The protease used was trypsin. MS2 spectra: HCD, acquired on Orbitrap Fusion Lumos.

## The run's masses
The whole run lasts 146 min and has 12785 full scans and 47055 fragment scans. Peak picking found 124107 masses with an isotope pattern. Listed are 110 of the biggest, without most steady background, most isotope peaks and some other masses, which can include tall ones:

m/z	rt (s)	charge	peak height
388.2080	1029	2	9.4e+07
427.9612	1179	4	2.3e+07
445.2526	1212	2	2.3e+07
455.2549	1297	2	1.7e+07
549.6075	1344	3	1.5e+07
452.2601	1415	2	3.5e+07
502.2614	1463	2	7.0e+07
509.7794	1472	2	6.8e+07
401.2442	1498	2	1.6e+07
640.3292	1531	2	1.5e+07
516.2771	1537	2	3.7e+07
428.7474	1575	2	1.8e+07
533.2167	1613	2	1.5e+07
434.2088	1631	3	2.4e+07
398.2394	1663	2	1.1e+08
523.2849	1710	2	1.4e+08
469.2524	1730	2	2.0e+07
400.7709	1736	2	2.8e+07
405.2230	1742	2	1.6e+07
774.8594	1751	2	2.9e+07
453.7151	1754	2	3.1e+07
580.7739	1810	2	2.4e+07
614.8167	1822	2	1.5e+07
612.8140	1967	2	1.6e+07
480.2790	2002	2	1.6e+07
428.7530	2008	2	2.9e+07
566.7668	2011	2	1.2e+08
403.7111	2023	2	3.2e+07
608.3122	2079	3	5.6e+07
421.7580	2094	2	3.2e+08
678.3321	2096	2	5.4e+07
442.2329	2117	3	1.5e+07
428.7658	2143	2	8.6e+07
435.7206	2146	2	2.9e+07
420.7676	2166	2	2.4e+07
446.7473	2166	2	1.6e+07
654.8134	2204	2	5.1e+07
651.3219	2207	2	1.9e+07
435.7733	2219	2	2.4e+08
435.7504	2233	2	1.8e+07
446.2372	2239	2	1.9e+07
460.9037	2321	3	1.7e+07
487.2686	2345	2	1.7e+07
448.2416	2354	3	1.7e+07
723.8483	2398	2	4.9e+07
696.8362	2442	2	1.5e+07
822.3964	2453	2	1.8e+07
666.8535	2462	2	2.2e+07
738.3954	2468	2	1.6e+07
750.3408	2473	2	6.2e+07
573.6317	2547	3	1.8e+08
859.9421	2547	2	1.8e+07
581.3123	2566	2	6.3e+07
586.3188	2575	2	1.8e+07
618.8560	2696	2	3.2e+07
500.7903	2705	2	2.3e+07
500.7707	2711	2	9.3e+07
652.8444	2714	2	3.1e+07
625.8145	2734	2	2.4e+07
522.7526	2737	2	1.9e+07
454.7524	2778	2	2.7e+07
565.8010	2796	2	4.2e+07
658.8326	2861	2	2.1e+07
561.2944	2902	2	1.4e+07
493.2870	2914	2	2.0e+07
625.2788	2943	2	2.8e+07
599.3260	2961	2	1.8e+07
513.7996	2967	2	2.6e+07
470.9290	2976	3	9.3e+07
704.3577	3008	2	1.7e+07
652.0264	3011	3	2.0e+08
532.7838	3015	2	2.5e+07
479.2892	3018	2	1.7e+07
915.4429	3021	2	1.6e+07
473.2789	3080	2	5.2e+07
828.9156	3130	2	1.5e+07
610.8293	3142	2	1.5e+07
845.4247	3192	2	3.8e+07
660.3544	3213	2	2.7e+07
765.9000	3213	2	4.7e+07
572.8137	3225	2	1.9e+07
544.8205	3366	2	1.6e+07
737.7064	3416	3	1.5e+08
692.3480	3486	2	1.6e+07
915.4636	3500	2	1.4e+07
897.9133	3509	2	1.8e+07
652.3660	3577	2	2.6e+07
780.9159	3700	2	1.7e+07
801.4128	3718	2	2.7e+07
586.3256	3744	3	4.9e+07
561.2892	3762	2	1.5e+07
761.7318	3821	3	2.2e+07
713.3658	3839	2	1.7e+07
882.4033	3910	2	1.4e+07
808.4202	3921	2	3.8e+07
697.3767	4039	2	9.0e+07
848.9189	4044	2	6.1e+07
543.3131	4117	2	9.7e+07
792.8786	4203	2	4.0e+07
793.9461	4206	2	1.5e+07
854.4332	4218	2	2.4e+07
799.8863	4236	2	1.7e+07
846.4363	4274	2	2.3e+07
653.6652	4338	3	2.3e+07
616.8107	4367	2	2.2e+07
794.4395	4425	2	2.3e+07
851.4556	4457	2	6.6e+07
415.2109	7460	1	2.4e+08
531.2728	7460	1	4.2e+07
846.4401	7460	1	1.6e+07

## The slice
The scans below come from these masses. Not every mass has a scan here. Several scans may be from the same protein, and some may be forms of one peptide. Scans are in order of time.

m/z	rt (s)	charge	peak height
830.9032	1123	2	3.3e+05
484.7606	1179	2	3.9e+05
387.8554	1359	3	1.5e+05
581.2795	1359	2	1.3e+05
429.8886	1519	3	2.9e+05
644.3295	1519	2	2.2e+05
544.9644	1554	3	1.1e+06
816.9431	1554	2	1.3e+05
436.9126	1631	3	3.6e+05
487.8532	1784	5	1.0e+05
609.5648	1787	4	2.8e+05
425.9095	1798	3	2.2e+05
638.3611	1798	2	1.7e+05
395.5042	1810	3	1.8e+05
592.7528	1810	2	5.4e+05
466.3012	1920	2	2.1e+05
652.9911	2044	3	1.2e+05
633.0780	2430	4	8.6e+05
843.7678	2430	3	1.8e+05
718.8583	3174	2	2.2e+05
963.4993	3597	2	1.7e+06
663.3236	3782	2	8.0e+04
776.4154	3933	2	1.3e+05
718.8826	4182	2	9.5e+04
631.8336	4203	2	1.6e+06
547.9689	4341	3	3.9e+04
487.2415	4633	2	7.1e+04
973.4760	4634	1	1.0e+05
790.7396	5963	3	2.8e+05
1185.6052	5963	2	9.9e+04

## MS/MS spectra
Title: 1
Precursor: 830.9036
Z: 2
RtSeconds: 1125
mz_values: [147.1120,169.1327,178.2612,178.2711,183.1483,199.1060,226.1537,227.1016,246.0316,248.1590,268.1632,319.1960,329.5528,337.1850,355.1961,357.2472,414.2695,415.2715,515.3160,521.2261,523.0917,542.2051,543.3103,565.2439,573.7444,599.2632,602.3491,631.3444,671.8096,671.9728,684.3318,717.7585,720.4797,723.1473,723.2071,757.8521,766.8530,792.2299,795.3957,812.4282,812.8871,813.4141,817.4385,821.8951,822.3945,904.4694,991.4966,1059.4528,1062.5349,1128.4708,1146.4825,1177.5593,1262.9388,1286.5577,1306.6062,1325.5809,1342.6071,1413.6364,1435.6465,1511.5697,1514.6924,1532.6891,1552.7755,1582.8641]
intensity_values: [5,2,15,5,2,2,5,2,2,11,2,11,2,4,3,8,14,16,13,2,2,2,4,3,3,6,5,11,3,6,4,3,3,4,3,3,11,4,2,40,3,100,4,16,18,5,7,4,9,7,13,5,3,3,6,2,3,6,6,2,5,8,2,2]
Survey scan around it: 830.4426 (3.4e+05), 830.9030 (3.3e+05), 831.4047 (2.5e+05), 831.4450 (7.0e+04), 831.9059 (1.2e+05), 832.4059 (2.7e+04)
Annotated peaks:
147.1120 → y1+
199.1060 → PE-CO internal
226.1537 → b2+
227.1016 → PE internal
248.1590 → y2+
268.1632 → PVA internal
319.1960 → y3+
337.1850 → b3-H2O+
355.1961 → b3+
515.3160 → y5+
521.2261 → b10-H2O++
542.2051 → PEEDA internal
573.7444 → b11++
599.2632 → b5+
602.3491 → y6+
671.8096 → b13++
757.8521 → b15++
766.8530 → y15++
817.4385 → y8+
821.8951 → precursor-H2O++
822.3945 → precursor-NH3++
904.4694 → y9+
991.4966 → y10+
1059.4528 → b10+
1062.5349 → y11+
1128.4708 → b11-H2O+
1146.4825 → b11+
1177.5593 → y12+
1306.6062 → y13+
1325.5809 → b13-NH3+
1342.6071 → b13+
1413.6364 → b14+
1435.6465 → y14+
1514.6924 → b15+
1532.6891 → y15+
Rank 1: KPEEDASSSQSPVATK, 0.99

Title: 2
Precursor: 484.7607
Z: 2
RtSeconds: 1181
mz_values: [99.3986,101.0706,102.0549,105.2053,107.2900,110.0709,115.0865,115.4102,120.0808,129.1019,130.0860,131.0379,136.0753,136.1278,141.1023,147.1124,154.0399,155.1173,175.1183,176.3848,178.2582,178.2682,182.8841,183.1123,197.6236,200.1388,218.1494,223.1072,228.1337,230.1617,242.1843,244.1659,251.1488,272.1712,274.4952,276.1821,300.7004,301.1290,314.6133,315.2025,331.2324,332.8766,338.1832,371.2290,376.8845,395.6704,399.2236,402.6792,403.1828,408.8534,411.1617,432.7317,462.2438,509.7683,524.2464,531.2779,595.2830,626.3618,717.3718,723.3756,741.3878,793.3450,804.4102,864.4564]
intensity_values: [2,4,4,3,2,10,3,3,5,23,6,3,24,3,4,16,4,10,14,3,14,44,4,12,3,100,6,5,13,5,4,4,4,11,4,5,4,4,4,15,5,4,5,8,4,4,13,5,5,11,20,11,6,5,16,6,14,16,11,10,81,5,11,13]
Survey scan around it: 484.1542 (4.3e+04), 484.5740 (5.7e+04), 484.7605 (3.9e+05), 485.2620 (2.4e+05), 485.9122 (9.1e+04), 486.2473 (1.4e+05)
Annotated peaks:
110.0709 → immonium H
129.1019 → y1-H2O+
130.0860 → y1-NH3+
147.1124 → y1+
200.1388 → y2-H2O+
218.1494 → y2+
331.2324 → y3+
411.1617 → b4+
804.4102 → b8-H2O+
Rank 1: DAHSNLLAK, 0.30; IGGDPGLSPR, 0.15

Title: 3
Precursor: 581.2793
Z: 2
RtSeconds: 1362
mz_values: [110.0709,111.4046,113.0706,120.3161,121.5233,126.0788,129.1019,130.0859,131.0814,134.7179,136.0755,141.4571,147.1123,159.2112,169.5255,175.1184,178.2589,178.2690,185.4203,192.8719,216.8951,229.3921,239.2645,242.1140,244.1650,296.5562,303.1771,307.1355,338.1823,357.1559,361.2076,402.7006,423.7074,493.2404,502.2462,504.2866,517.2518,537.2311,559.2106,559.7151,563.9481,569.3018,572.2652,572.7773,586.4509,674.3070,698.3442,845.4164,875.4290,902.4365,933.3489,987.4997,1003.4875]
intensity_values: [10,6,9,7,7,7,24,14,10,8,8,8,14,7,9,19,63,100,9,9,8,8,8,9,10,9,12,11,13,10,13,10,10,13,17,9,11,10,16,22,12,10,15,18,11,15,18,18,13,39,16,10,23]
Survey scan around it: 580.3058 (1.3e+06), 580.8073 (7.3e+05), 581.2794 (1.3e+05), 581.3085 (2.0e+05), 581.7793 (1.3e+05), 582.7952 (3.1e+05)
Annotated peaks:
110.0709 → immonium H
129.1019 → y1-H2O+
130.0859 → y1-NH3+
131.0814 → a2+
147.1123 → y1+
242.1140 → b3-H2O+
361.2076 → y3+
493.2404 → y9-H2O++
502.2462 → y9++
569.3018 → y5+
572.2652 → precursor-H2O++
698.3442 → y6+
845.4164 → y7+
902.4365 → y8+
1003.4875 → y9+
Rank 1: GTTGFEAHVDK, 0.99

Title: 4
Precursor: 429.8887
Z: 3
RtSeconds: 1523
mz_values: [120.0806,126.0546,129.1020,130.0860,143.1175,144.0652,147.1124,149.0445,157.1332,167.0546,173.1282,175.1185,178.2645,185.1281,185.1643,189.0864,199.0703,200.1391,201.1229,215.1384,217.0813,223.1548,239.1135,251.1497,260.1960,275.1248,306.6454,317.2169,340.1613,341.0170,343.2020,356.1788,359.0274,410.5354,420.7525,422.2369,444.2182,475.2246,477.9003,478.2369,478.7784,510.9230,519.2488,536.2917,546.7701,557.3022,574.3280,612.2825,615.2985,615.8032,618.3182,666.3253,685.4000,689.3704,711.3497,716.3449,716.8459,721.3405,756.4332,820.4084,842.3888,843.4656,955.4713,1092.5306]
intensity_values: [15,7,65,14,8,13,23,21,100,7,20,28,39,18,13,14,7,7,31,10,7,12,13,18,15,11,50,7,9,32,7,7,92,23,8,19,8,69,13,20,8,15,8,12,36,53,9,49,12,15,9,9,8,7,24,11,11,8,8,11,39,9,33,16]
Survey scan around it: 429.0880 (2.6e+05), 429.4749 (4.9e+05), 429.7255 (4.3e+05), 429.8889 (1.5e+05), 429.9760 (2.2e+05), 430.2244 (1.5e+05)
Annotated peaks:
175.1185 → y1+
189.0864 → a2+
199.0703 → b2-H2O+
217.0813 → b2+
343.2020 → y6++
422.2369 → y8++
478.7784 → y9++
536.2917 → y10++
557.3022 → y5+
685.4000 → y6+
756.4332 → y7+
843.4656 → y8+
Rank 1: DTDISAKPEGVR, 0.90
Probable second peptide in the scan: ALVTTHHLMVHGNER (4+, m/z 429.48): b2+ 185.1281, y4+ 475.2246, y5+ 612.2825, y6+ 711.3497, y7+ 842.3888, y8+ 955.4713, y9+ 1092.5306

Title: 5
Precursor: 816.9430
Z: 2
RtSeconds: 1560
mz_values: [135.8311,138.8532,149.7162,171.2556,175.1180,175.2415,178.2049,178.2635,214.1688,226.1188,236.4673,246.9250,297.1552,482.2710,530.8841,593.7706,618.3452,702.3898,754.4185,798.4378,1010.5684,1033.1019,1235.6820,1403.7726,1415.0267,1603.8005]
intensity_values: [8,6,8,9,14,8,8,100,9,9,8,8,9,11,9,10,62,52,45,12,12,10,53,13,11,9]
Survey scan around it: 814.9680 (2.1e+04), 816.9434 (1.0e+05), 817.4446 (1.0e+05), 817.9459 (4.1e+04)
Annotated peaks:
175.1180 → y1+
226.1188 → PQ internal
297.1552 → APQ internal
482.2710 → PQAGK internal
618.3452 → y13++
702.3898 → y15++
754.4185 → y8+
1010.5684 → y11+
1235.6820 → y13+
1403.7726 → y15+
Rank 1: GATPAPQAGKPSPGLGAR, 0.90

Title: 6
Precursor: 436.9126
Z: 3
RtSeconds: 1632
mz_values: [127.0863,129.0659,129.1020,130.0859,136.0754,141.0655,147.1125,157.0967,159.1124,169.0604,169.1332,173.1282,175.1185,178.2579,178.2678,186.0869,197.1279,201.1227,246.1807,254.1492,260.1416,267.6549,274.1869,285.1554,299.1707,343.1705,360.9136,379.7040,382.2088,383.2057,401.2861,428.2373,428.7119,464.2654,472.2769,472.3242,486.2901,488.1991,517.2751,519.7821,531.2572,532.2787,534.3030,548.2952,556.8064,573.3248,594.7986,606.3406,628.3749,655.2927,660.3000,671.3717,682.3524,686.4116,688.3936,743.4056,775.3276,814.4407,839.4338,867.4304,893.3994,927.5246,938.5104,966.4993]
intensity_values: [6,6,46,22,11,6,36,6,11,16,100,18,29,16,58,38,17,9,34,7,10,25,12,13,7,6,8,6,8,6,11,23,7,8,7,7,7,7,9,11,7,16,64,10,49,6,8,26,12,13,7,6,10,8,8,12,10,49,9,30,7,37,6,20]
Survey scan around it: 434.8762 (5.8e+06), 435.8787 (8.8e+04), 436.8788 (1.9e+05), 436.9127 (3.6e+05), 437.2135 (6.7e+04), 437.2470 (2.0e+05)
Annotated peaks:
129.1020 → y1-H2O+
130.0859 → y1-NH3+
147.1125 → y1+
157.0967 → VG internal
169.1332 → a2+
186.0869 → GQ internal
197.1279 → b2+
246.1807 → y2+
254.1492 → b3+
285.1554 → VGQ internal
299.1707 → GQL internal
343.1705 → ADR internal
382.2088 → b4+
383.2057 → RPE internal
464.2654 → y8++
472.2769 → y4+
519.7821 → y9-NH3++
532.2787 → b10++
548.2952 → y10-NH3++
556.8064 → y10++
606.3406 → y11++
628.3749 → y5+
743.4056 → y6+
814.4407 → y7+
927.5246 → y8+
Rank 1: PVGQLADRPEVK, 0.99

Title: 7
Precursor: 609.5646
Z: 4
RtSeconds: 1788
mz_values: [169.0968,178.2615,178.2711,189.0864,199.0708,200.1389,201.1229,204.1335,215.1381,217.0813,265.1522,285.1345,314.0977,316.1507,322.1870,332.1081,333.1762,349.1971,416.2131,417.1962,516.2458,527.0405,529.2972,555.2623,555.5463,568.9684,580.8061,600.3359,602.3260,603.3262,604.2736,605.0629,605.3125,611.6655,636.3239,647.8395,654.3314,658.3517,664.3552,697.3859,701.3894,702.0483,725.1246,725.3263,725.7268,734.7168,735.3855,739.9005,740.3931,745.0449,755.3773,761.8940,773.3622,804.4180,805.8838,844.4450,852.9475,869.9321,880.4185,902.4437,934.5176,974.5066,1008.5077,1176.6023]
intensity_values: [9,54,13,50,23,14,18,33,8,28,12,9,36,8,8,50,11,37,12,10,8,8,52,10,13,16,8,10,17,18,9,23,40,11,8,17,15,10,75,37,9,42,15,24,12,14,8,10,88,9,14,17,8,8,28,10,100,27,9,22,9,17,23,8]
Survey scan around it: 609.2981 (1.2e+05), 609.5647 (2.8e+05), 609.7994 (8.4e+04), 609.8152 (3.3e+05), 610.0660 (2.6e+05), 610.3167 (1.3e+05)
Annotated peaks:
169.0968 → PA internal
189.0864 → a2+
199.0708 → b2-H2O+
200.1389 → AK internal
201.1229 → IS internal
204.1335 → y2+
217.0813 → b2+
265.1522 → y5++
314.0977 → b3-H2O+
316.1507 → y3-NH3+
332.1081 → b3+
333.1762 → y3+
349.1971 → y7++
417.1962 → TDIS internal
529.2972 → y5+
555.5463 → y21++++
568.9684 → y16+++
580.8061 → y22++++
600.3359 → y6+
605.0629 → precursor-H2O++++
605.3125 → precursor-NH3++++
611.6655 → y17+++
636.3239 → b18+++
664.3552 → y19+++
697.3859 → y7+
702.0483 → y20+++
739.9005 → y14++
740.3931 → y21+++
804.4180 → y15++
805.8838 → b15++
852.9475 → y16++
869.9321 → b16++
Rank 1: DTDISAKPEGVREPDKPAPVEGK, 0.99
Probable second peptide in the scan: ESVFTVEGGHR (2+, m/z 609.30): y5+ 555.2623, y6+ 654.3314, y7+ 755.3773, y8+ 902.4437

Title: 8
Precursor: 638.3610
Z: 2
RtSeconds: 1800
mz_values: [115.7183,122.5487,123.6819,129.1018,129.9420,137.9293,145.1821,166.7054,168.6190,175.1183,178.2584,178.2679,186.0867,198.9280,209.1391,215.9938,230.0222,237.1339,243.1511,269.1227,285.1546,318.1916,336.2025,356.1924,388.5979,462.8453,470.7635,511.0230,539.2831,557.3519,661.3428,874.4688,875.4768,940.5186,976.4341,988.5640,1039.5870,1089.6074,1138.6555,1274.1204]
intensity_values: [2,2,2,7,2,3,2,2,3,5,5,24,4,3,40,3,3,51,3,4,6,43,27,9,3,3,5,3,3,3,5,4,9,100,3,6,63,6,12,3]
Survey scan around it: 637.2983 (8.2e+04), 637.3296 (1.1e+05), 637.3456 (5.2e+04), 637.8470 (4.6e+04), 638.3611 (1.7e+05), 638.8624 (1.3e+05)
Annotated peaks:
175.1183 → y1+
209.1391 → a2+
237.1339 → b2+
318.1916 → b3-H2O+
336.2025 → b3+
470.7635 → y8++
539.2831 → PNEVV internal
874.4688 → b8+
940.5186 → y8+
1039.5870 → y9+
1138.6555 → y10+
Rank 1: HVVPNEVVVQR, 0.99

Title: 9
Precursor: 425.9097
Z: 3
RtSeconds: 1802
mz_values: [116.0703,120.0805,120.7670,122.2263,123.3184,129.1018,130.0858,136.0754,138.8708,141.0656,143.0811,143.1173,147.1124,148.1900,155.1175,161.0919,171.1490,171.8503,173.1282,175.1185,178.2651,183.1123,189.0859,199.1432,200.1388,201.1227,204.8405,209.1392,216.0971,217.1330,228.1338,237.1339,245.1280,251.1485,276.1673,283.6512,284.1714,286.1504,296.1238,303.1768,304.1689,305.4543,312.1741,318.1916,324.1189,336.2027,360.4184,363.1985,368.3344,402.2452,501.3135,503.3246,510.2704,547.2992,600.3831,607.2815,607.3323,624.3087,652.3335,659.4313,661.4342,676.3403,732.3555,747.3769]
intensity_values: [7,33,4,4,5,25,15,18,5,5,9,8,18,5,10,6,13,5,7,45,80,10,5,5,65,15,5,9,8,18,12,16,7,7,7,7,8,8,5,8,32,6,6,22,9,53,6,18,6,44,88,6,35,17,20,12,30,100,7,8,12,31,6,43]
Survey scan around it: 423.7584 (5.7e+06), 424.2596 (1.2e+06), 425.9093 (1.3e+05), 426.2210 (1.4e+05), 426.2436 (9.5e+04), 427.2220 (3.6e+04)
Same neutral mass as scan 8, at another charge and at about the same time. Recurring here: that scan's b2+, b3+ and y1+.
Annotated peaks:
175.1185 → y1+
209.1392 → a2+
217.1330 → b4++
237.1339 → b2+
286.1504 → y2-NH3+
303.1768 → y2+
318.1916 → b3-H2O+
336.2027 → b3+
402.2452 → y3+
501.3135 → y4+
547.2992 → b5+
600.3831 → y5+
676.3403 → b6+
Rank 1: HVVPNEVVVQR, 0.99

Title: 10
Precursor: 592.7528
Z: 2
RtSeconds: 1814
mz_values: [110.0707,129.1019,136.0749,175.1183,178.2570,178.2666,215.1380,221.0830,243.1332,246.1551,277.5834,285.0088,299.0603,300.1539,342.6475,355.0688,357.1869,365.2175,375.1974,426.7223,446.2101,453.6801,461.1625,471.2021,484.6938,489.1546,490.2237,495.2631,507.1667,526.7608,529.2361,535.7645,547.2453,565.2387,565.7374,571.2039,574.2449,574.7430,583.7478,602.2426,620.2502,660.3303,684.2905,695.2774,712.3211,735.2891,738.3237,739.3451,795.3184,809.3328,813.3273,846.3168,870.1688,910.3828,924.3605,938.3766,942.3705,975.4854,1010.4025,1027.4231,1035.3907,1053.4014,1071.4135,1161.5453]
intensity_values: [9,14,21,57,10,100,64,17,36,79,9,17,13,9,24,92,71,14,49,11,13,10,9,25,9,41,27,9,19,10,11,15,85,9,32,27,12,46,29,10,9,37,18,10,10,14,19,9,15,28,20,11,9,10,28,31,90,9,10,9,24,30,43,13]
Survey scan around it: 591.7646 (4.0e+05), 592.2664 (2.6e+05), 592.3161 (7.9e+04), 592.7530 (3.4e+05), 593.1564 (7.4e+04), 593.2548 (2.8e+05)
Annotated peaks:
175.1183 → y1+
215.1380 → a2+
243.1332 → b2+
246.1551 → y2+
357.1869 → y3-H2O+
375.1974 → y3+
490.2237 → y4+
507.1667 → b4-H2O+
529.2361 → y5-H2O+
547.2453 → y5+
583.7478 → precursor-H2O++
620.2502 → b5-H2O+
660.3303 → y6+
695.2774 → b6+
795.3184 → y7-H2O+
813.3273 → y7+
924.3605 → y8-H2O+
942.3705 → y8+
1053.4014 → y9-H2O+
1071.4135 → y9+
Rank 1: IEEELGDEAR, carrying an aluminium ion in place of three protons (+23.958 Da) at an undetermined site, 0.90

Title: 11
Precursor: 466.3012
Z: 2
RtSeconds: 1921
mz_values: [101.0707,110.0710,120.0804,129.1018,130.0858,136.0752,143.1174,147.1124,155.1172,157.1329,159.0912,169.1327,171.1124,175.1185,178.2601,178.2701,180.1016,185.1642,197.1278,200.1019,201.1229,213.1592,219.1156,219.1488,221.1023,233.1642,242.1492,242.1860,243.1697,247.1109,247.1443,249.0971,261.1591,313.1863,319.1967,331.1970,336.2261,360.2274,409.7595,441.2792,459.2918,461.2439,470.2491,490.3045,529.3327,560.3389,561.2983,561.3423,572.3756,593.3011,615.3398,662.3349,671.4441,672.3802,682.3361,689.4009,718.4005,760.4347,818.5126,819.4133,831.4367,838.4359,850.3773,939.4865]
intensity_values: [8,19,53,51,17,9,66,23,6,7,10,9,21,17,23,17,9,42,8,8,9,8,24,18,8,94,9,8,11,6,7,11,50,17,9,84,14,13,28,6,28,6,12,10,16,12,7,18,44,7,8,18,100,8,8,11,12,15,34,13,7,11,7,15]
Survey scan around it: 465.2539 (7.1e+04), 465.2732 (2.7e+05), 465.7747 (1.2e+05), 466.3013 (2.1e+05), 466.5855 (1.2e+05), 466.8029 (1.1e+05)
Annotated peaks: none
Rank 1: no peptide assigned

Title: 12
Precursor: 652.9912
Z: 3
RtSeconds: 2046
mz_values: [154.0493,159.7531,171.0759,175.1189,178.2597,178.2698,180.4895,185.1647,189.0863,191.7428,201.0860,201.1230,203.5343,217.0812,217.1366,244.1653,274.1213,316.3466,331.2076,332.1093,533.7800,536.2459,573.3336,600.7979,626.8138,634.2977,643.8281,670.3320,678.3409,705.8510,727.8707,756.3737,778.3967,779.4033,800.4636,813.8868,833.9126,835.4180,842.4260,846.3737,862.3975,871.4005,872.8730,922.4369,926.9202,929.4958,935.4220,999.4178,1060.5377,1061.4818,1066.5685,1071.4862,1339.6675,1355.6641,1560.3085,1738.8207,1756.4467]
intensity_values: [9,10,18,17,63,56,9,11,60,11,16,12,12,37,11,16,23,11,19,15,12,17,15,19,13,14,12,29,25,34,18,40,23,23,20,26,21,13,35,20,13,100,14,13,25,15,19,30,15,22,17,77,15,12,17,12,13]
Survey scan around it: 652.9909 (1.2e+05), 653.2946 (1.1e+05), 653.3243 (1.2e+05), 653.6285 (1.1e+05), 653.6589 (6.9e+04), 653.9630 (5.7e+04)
Annotated peaks:
175.1189 → y1+
274.1213 → b2+
536.2459 → y10++
634.2977 → y5+
678.3409 → y13++
727.8707 → y14++
778.3967 → y15++
833.9126 → y16-NH3++
842.4260 → y16++
846.3737 → y7+
922.4369 → y17++
1071.4862 → y10+
1355.6641 → y13+
Rank 1: IC(cam)QTVGVKPGAPDEAVC(cam)R, 0.99

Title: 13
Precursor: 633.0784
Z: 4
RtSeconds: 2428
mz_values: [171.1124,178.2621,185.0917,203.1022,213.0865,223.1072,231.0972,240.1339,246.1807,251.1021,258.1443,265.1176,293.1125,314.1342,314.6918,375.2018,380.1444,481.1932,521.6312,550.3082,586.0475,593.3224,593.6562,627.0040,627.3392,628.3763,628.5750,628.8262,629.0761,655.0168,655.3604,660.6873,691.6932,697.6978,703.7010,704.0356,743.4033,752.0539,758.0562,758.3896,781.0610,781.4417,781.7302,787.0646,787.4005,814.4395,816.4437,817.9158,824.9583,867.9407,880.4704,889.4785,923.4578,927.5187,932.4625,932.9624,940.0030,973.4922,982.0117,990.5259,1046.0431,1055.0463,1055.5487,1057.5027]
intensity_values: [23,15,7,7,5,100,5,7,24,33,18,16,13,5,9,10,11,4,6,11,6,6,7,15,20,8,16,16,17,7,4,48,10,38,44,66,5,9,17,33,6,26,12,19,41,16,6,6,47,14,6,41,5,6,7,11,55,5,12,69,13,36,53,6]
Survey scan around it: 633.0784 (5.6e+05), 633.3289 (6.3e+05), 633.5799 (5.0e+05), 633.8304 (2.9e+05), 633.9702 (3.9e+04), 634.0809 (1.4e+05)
Against scan 6, the neutral mass is about 1220.57 Da heavier. Shared peaks include that scan's y2+, y5+, y6+, y7+ and y8+.
Annotated peaks:
171.1124 → b2+
185.0917 → SP internal
203.1022 → TT internal
213.0865 → ET-H2O internal
223.1072 → SY-CO internal
231.0972 → ET internal
240.1339 → b3-H2O+
246.1807 → y2+
251.1021 → SY internal
258.1443 → b3+
265.1176 → YE-CO internal
293.1125 → YE internal
314.1342 → ESP internal
314.6918 → y5++
380.1444 → SYE internal
481.1932 → SYET internal
550.3082 → y15+++
593.3224 → y16+++
593.6562 → y16+++ iso1
627.0040 → y17+++
627.3392 → y17+++ iso1
628.3763 → y5+
628.5750 → precursor-H2O++++
628.8262 → precursor-NH3++++
629.0761 → precursor-NH3++++ iso1
660.6873 → y18+++
703.7010 → y19+++
704.0356 → y19+++ iso1
743.4033 → y6+
758.0562 → y20+++
758.3896 → y20+++ iso1
781.4417 → y14++
787.0646 → y21+++
787.4005 → y21+++ iso1
814.4395 → y7+
816.4437 → y15-NH3++
824.9583 → y15++
880.4704 → y16-H2O++
889.4785 → y16++
927.5187 → y8+
940.0030 → y17++
982.0117 → y18-NH3++
990.5259 → y18++
1046.0431 → y19-H2O++
1055.0463 → y19++
1055.5487 → y19++ iso1
Rank 1: GLSYETTESPRPVGQLADRPEVK, 0.99

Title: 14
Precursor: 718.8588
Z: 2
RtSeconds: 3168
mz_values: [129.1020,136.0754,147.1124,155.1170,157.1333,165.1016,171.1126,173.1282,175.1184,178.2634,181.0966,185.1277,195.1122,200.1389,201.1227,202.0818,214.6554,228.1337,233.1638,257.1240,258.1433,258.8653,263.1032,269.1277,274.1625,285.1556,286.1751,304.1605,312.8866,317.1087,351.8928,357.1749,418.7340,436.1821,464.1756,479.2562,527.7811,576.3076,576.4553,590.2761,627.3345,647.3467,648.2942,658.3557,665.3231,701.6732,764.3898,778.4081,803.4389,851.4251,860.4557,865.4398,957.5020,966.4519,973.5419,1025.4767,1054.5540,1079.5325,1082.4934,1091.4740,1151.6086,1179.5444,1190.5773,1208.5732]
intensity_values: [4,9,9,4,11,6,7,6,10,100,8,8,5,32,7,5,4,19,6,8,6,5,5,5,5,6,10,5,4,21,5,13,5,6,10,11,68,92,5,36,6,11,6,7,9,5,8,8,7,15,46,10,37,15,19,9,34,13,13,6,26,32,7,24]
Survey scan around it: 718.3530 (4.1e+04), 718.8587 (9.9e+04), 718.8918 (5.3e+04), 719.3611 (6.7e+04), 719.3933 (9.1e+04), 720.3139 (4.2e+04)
Annotated peaks:
175.1184 → y1+
202.0818 → b2+
317.1087 → b3+
436.1821 → a4+
464.1756 → b4+
647.3467 → y7+
803.4389 → y9+
860.4557 → y10+
973.5419 → y11+
Rank 1: SNDFIGGVSLGSGAR, 0.90; NIEIDSPYEISR selected as M+1, 0.05
Probable second peptide in the scan: AANPGC(cam)SLEDFVR (2+, m/z 718.34): b3+ 257.1240, y5+ 665.3231, y6+ 778.4081, y7+ 865.4398, y8+ 1025.4767, y9+ 1082.4934, y10+ 1179.5444

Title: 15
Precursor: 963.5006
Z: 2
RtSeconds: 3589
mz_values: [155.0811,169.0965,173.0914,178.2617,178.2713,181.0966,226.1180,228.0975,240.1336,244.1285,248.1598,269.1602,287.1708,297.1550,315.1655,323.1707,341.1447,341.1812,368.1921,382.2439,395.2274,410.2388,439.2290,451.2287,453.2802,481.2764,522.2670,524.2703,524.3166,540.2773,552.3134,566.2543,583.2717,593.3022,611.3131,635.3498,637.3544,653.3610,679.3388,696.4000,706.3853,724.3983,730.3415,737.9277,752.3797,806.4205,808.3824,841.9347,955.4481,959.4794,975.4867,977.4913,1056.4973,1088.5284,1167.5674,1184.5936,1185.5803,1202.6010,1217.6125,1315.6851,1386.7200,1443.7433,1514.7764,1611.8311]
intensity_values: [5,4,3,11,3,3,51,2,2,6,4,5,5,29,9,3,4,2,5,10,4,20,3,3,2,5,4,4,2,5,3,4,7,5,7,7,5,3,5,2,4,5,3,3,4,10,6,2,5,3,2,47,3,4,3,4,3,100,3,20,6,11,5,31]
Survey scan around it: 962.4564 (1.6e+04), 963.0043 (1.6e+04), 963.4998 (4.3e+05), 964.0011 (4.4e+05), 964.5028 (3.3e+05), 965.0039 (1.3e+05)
Annotated peaks:
155.0811 → b2-H2O+
169.0965 → AP internal
173.0914 → b2+
226.1180 → b3-H2O+
240.1336 → AAP internal
244.1285 → b3+
248.1598 → y2+
287.1708 → a4+
297.1550 → b4-H2O+
315.1655 → b4+
323.1707 → PQP internal
341.1447 → PQD internal
341.1812 → TAAP internal
395.2274 → y3+
410.2388 → ALPQ internal
451.2287 → PQPQ internal
522.2670 → b7-H2O+
524.2703 → y4+
540.2773 → b7+
566.2543 → PQPQD internal
583.2717 → PQDLE internal
593.3022 → b8-H2O+
611.3131 → b8+
637.3544 → y5+
679.3388 → PQPQDL internal
696.4000 → a9+
706.3853 → b9-H2O+
724.3983 → b9+
730.3415 → PQDLEF internal
752.3797 → y6+
806.4205 → y15++
841.9347 → y16++
959.4794 → y8-H2O+
977.4913 → y8+
1088.5284 → y9-NH3+
1184.5936 → y10-H2O+
1185.5803 → y10-NH3+
1202.6010 → y10+
1315.6851 → y11+
1386.7200 → y12+
1443.7433 → y13+
1514.7764 → y14+
1611.8311 → y15+
Rank 1: ATAAPAGALPQPQDLEFTK, 0.75

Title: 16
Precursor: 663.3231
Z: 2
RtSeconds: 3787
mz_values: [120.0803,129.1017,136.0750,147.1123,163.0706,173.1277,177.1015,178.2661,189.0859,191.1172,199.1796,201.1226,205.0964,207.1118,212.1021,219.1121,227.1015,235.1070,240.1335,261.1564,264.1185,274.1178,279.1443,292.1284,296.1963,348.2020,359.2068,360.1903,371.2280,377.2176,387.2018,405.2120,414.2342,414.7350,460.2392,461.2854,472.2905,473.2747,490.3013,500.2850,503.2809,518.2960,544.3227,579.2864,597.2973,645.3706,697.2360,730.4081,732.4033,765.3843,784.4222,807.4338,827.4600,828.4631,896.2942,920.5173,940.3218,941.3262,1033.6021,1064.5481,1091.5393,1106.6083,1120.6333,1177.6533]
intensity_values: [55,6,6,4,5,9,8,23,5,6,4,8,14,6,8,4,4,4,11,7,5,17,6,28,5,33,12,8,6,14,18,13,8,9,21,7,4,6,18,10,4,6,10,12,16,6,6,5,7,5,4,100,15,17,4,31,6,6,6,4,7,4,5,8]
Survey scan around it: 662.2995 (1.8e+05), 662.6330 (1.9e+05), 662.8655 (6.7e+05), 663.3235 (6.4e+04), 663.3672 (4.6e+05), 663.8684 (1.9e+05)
Annotated peaks:
120.0803 → immonium F
129.1017 → y1-H2O+
136.0750 → immonium Y
147.1123 → y1+
207.1118 → a2+
235.1070 → b2+
784.4222 → y6+
1091.5393 → y9+
Rank 1: FSSGYYDFLVK, 0.90

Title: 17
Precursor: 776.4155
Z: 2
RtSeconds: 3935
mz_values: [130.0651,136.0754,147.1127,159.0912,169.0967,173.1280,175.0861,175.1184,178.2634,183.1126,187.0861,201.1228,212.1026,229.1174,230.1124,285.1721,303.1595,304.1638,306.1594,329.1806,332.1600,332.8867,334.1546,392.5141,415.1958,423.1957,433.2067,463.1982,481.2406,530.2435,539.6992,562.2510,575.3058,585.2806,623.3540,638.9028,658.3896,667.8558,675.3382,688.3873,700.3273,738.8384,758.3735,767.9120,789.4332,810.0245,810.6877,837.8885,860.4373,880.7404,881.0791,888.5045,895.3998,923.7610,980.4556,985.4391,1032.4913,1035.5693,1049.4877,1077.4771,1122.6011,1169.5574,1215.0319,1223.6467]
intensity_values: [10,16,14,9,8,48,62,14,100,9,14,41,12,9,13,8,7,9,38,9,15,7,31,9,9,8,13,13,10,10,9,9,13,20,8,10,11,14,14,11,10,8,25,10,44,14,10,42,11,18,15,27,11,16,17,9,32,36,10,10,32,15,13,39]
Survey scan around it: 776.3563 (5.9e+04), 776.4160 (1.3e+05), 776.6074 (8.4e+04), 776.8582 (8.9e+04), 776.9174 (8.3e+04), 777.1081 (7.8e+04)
Annotated peaks:
147.1127 → y1+
173.1280 → a2+
183.1126 → b2-H2O+
201.1228 → b2+
329.1806 → b3+
575.3058 → y5+
688.3873 → y6+
789.4332 → y7+
888.5045 → y8+
1035.5693 → y9+
1122.6011 → y10+
1223.6467 → y11+
Rank 1: SLQTSFVTLDEAIK, 0.99

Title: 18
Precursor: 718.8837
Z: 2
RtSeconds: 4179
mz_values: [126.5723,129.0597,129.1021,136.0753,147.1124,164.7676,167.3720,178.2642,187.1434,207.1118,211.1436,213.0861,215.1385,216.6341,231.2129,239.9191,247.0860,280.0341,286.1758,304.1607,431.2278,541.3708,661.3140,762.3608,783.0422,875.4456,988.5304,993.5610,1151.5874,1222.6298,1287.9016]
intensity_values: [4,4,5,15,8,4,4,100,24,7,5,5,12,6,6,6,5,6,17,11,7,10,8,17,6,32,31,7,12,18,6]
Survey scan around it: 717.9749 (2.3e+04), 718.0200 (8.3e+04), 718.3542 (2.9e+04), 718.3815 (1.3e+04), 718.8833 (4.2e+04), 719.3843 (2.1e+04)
Annotated peaks:
136.0753 → immonium Y
187.1434 → a2+
215.1385 → b2+
286.1758 → b3+
304.1607 → y2+
431.2278 → b4-H2O+
661.3140 → y5+
762.3608 → y6+
875.4456 → y7+
988.5304 → y8+
1151.5874 → y9+
1222.6298 → y10+
Rank 1: TLAYIITELDER, 0.99

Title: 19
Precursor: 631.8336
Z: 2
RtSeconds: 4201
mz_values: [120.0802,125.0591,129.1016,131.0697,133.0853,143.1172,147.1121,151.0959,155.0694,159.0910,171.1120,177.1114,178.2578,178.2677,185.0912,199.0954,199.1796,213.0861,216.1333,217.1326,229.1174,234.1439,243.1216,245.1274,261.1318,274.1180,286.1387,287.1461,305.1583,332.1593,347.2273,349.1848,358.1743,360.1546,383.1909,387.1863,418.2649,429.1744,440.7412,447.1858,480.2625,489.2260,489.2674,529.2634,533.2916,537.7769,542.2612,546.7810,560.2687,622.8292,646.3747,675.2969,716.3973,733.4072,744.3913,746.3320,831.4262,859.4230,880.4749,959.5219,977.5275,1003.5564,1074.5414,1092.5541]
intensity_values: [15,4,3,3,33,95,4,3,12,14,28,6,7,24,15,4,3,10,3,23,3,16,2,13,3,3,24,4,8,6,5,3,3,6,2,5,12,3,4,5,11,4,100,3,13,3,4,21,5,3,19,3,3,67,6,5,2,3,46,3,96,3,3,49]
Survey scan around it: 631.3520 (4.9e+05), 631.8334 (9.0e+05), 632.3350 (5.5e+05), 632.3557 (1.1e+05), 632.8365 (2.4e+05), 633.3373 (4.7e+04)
Annotated peaks:
120.0802 → immonium F
129.1016 → y1-H2O+
143.1172 → a2+
147.1121 → y1+
171.1120 → b2+
185.0912 → DP-CO internal
213.0861 → DP internal
216.1333 → y2-H2O+
217.1326 → PF-CO internal
229.1174 → ID internal
234.1439 → y2+
245.1274 → PF internal
286.1387 → b3+
332.1593 → PFS internal
347.2273 → y3+
360.1546 → DPF internal
383.1909 → b4+
387.1863 → SLDA internal
418.2649 → y4+
440.7412 → y8++
447.1858 → DPFS internal
480.2625 → y9-H2O++
489.2674 → y9++
533.2916 → y5+
537.7769 → y10-H2O++
546.7810 → y10++
560.2687 → PFSLD internal
622.8292 → precursor-H2O++
646.3747 → y6+
733.4072 → y7+
880.4749 → y8+
959.5219 → y9-H2O+
977.5275 → y9+
1074.5414 → y10-H2O+
1092.5541 → y10+
Rank 1: GIDPFSLDALSK, 0.99

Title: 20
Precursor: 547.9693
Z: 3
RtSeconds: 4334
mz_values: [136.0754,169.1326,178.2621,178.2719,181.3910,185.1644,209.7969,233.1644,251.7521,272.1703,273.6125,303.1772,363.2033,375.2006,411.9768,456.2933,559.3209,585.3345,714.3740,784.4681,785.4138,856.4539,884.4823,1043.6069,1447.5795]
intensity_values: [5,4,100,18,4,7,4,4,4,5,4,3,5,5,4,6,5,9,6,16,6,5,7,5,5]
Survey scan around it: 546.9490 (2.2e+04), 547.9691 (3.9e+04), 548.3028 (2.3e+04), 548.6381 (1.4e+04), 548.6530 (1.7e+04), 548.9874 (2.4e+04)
Annotated peaks:
272.1703 → y2+
456.2933 → y4+
559.3209 → b5+
585.3345 → y5+
714.3740 → y6+
785.4138 → y7+
856.4539 → y8+
Rank 1: LAFLNVQAAEEALPR, 0.99

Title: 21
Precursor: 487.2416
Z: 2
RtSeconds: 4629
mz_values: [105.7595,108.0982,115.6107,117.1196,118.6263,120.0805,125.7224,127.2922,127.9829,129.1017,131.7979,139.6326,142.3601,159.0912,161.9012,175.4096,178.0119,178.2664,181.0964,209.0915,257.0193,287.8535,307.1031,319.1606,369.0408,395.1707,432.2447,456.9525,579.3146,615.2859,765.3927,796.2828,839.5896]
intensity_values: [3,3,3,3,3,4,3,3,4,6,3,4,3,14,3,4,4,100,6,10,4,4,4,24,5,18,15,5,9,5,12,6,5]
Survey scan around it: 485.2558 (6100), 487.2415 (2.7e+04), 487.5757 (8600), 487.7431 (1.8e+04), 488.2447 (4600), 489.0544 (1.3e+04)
Annotated peaks:
120.0805 → immonium F
129.1017 → y1-H2O+
159.0912 → immonium W
181.0964 → a2+
209.0915 → b2+
319.1606 → y3+
395.1707 → b3+
432.2447 → y4+
579.3146 → y5+
765.3927 → y6+
Rank 1: (pyro)-QPWFLGDK, 0.99

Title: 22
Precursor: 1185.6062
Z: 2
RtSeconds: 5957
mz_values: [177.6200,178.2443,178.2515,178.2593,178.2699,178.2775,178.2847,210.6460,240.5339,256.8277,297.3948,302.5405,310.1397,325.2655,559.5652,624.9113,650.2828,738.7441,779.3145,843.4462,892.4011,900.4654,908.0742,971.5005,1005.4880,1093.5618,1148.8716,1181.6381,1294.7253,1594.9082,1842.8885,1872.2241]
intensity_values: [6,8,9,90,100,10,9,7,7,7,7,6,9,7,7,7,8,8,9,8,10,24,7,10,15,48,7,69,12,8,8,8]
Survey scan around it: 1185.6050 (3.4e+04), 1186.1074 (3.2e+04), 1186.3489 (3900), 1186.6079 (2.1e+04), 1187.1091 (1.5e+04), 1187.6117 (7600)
Annotated peaks:
310.1397 → PPD internal
843.4462 → y7+
900.4654 → y8+
971.5005 → y9+
1093.5618 → y20++
1181.6381 → y11+
1294.7253 → y12+
Rank 1: (ac)-AAPPDPQDELLPLAGPGSQWLR, 0.90

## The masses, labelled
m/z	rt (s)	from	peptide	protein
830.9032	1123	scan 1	KPEEDASSSQSPVATK	RTN1
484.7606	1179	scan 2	DAHSNLLAK (only a guess)	-
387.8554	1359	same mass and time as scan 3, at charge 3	GTTGFEAHVDK	GAD2
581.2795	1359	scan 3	GTTGFEAHVDK	GAD2
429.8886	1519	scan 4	DTDISAKPEGVR	RTN1
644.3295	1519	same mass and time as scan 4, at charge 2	DTDISAKPEGVR	RTN1
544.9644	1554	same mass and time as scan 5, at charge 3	GATPAPQAGKPSPGLGAR	RTN1
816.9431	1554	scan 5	GATPAPQAGKPSPGLGAR	RTN1
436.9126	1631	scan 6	PVGQLADRPEVK	RTN1
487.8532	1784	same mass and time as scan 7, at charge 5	DTDISAKPEGVREPDKPAPVEGK	RTN1
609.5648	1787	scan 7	DTDISAKPEGVREPDKPAPVEGK	RTN1
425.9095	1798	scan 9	HVVPNEVVVQR	GSN
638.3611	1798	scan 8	HVVPNEVVVQR	GSN
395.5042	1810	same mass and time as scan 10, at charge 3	IEEELGDEAR with an aluminium ion in place of three protons (+23.958 Da); the site is not settled	ENO2
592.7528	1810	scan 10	IEEELGDEAR with an aluminium ion in place of three protons (+23.958 Da) (unlocalised)	ENO2
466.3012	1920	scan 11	unlabelled	-
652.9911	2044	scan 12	IC(cam)QTVGVKPGAPDEAVC(cam)R	TBCD
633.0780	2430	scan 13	GLSYETTESPRPVGQLADRPEVK	RTN1
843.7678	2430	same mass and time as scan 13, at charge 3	GLSYETTESPRPVGQLADRPEVK	RTN1
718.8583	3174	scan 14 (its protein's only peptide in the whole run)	SNDFIGGVSLGSGAR	DOC2A (rests on one peptide)
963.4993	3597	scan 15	ATAAPAGALPQPQDLEFTK (uncertain)	-
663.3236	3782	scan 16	FSSGYYDFLVK	RPN2
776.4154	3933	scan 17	SLQTSFVTLDEAIK	ATP6V1D
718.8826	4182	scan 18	TLAYIITELDER	ATP6V1D
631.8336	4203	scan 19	GIDPFSLDALSK	CCT6A
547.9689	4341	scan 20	LAFLNVQAAEEALPR	GPD2
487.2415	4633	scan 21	(pyro)-QPWFLGDK	a variant or close relative of GSTM2
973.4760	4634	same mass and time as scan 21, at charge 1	(pyro)-QPWFLGDK	a variant or close relative of GSTM2
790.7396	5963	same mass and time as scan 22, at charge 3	(ac)-AAPPDPQDELLPLAGPGSQWLR	RTN1
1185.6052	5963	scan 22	(ac)-AAPPDPQDELLPLAGPGSQWLR	RTN1

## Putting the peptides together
- Scans 1, 4, 5, 6, 7, 13 and 22: 7 peptides of Reticulon (RTN1, A0A096NVF6, Papio anubis). These scans cover residues 2-23, 37-54, 226-248, 365-387 and 553-568 of its 776 residues.
- Scans 17 and 18: 2 peptides of V-type proton ATPase subunit D (ATP6V1D, A0A096NVN8, Papio anubis). These scans cover residues 150-163 and 183-194 of its 247 residues.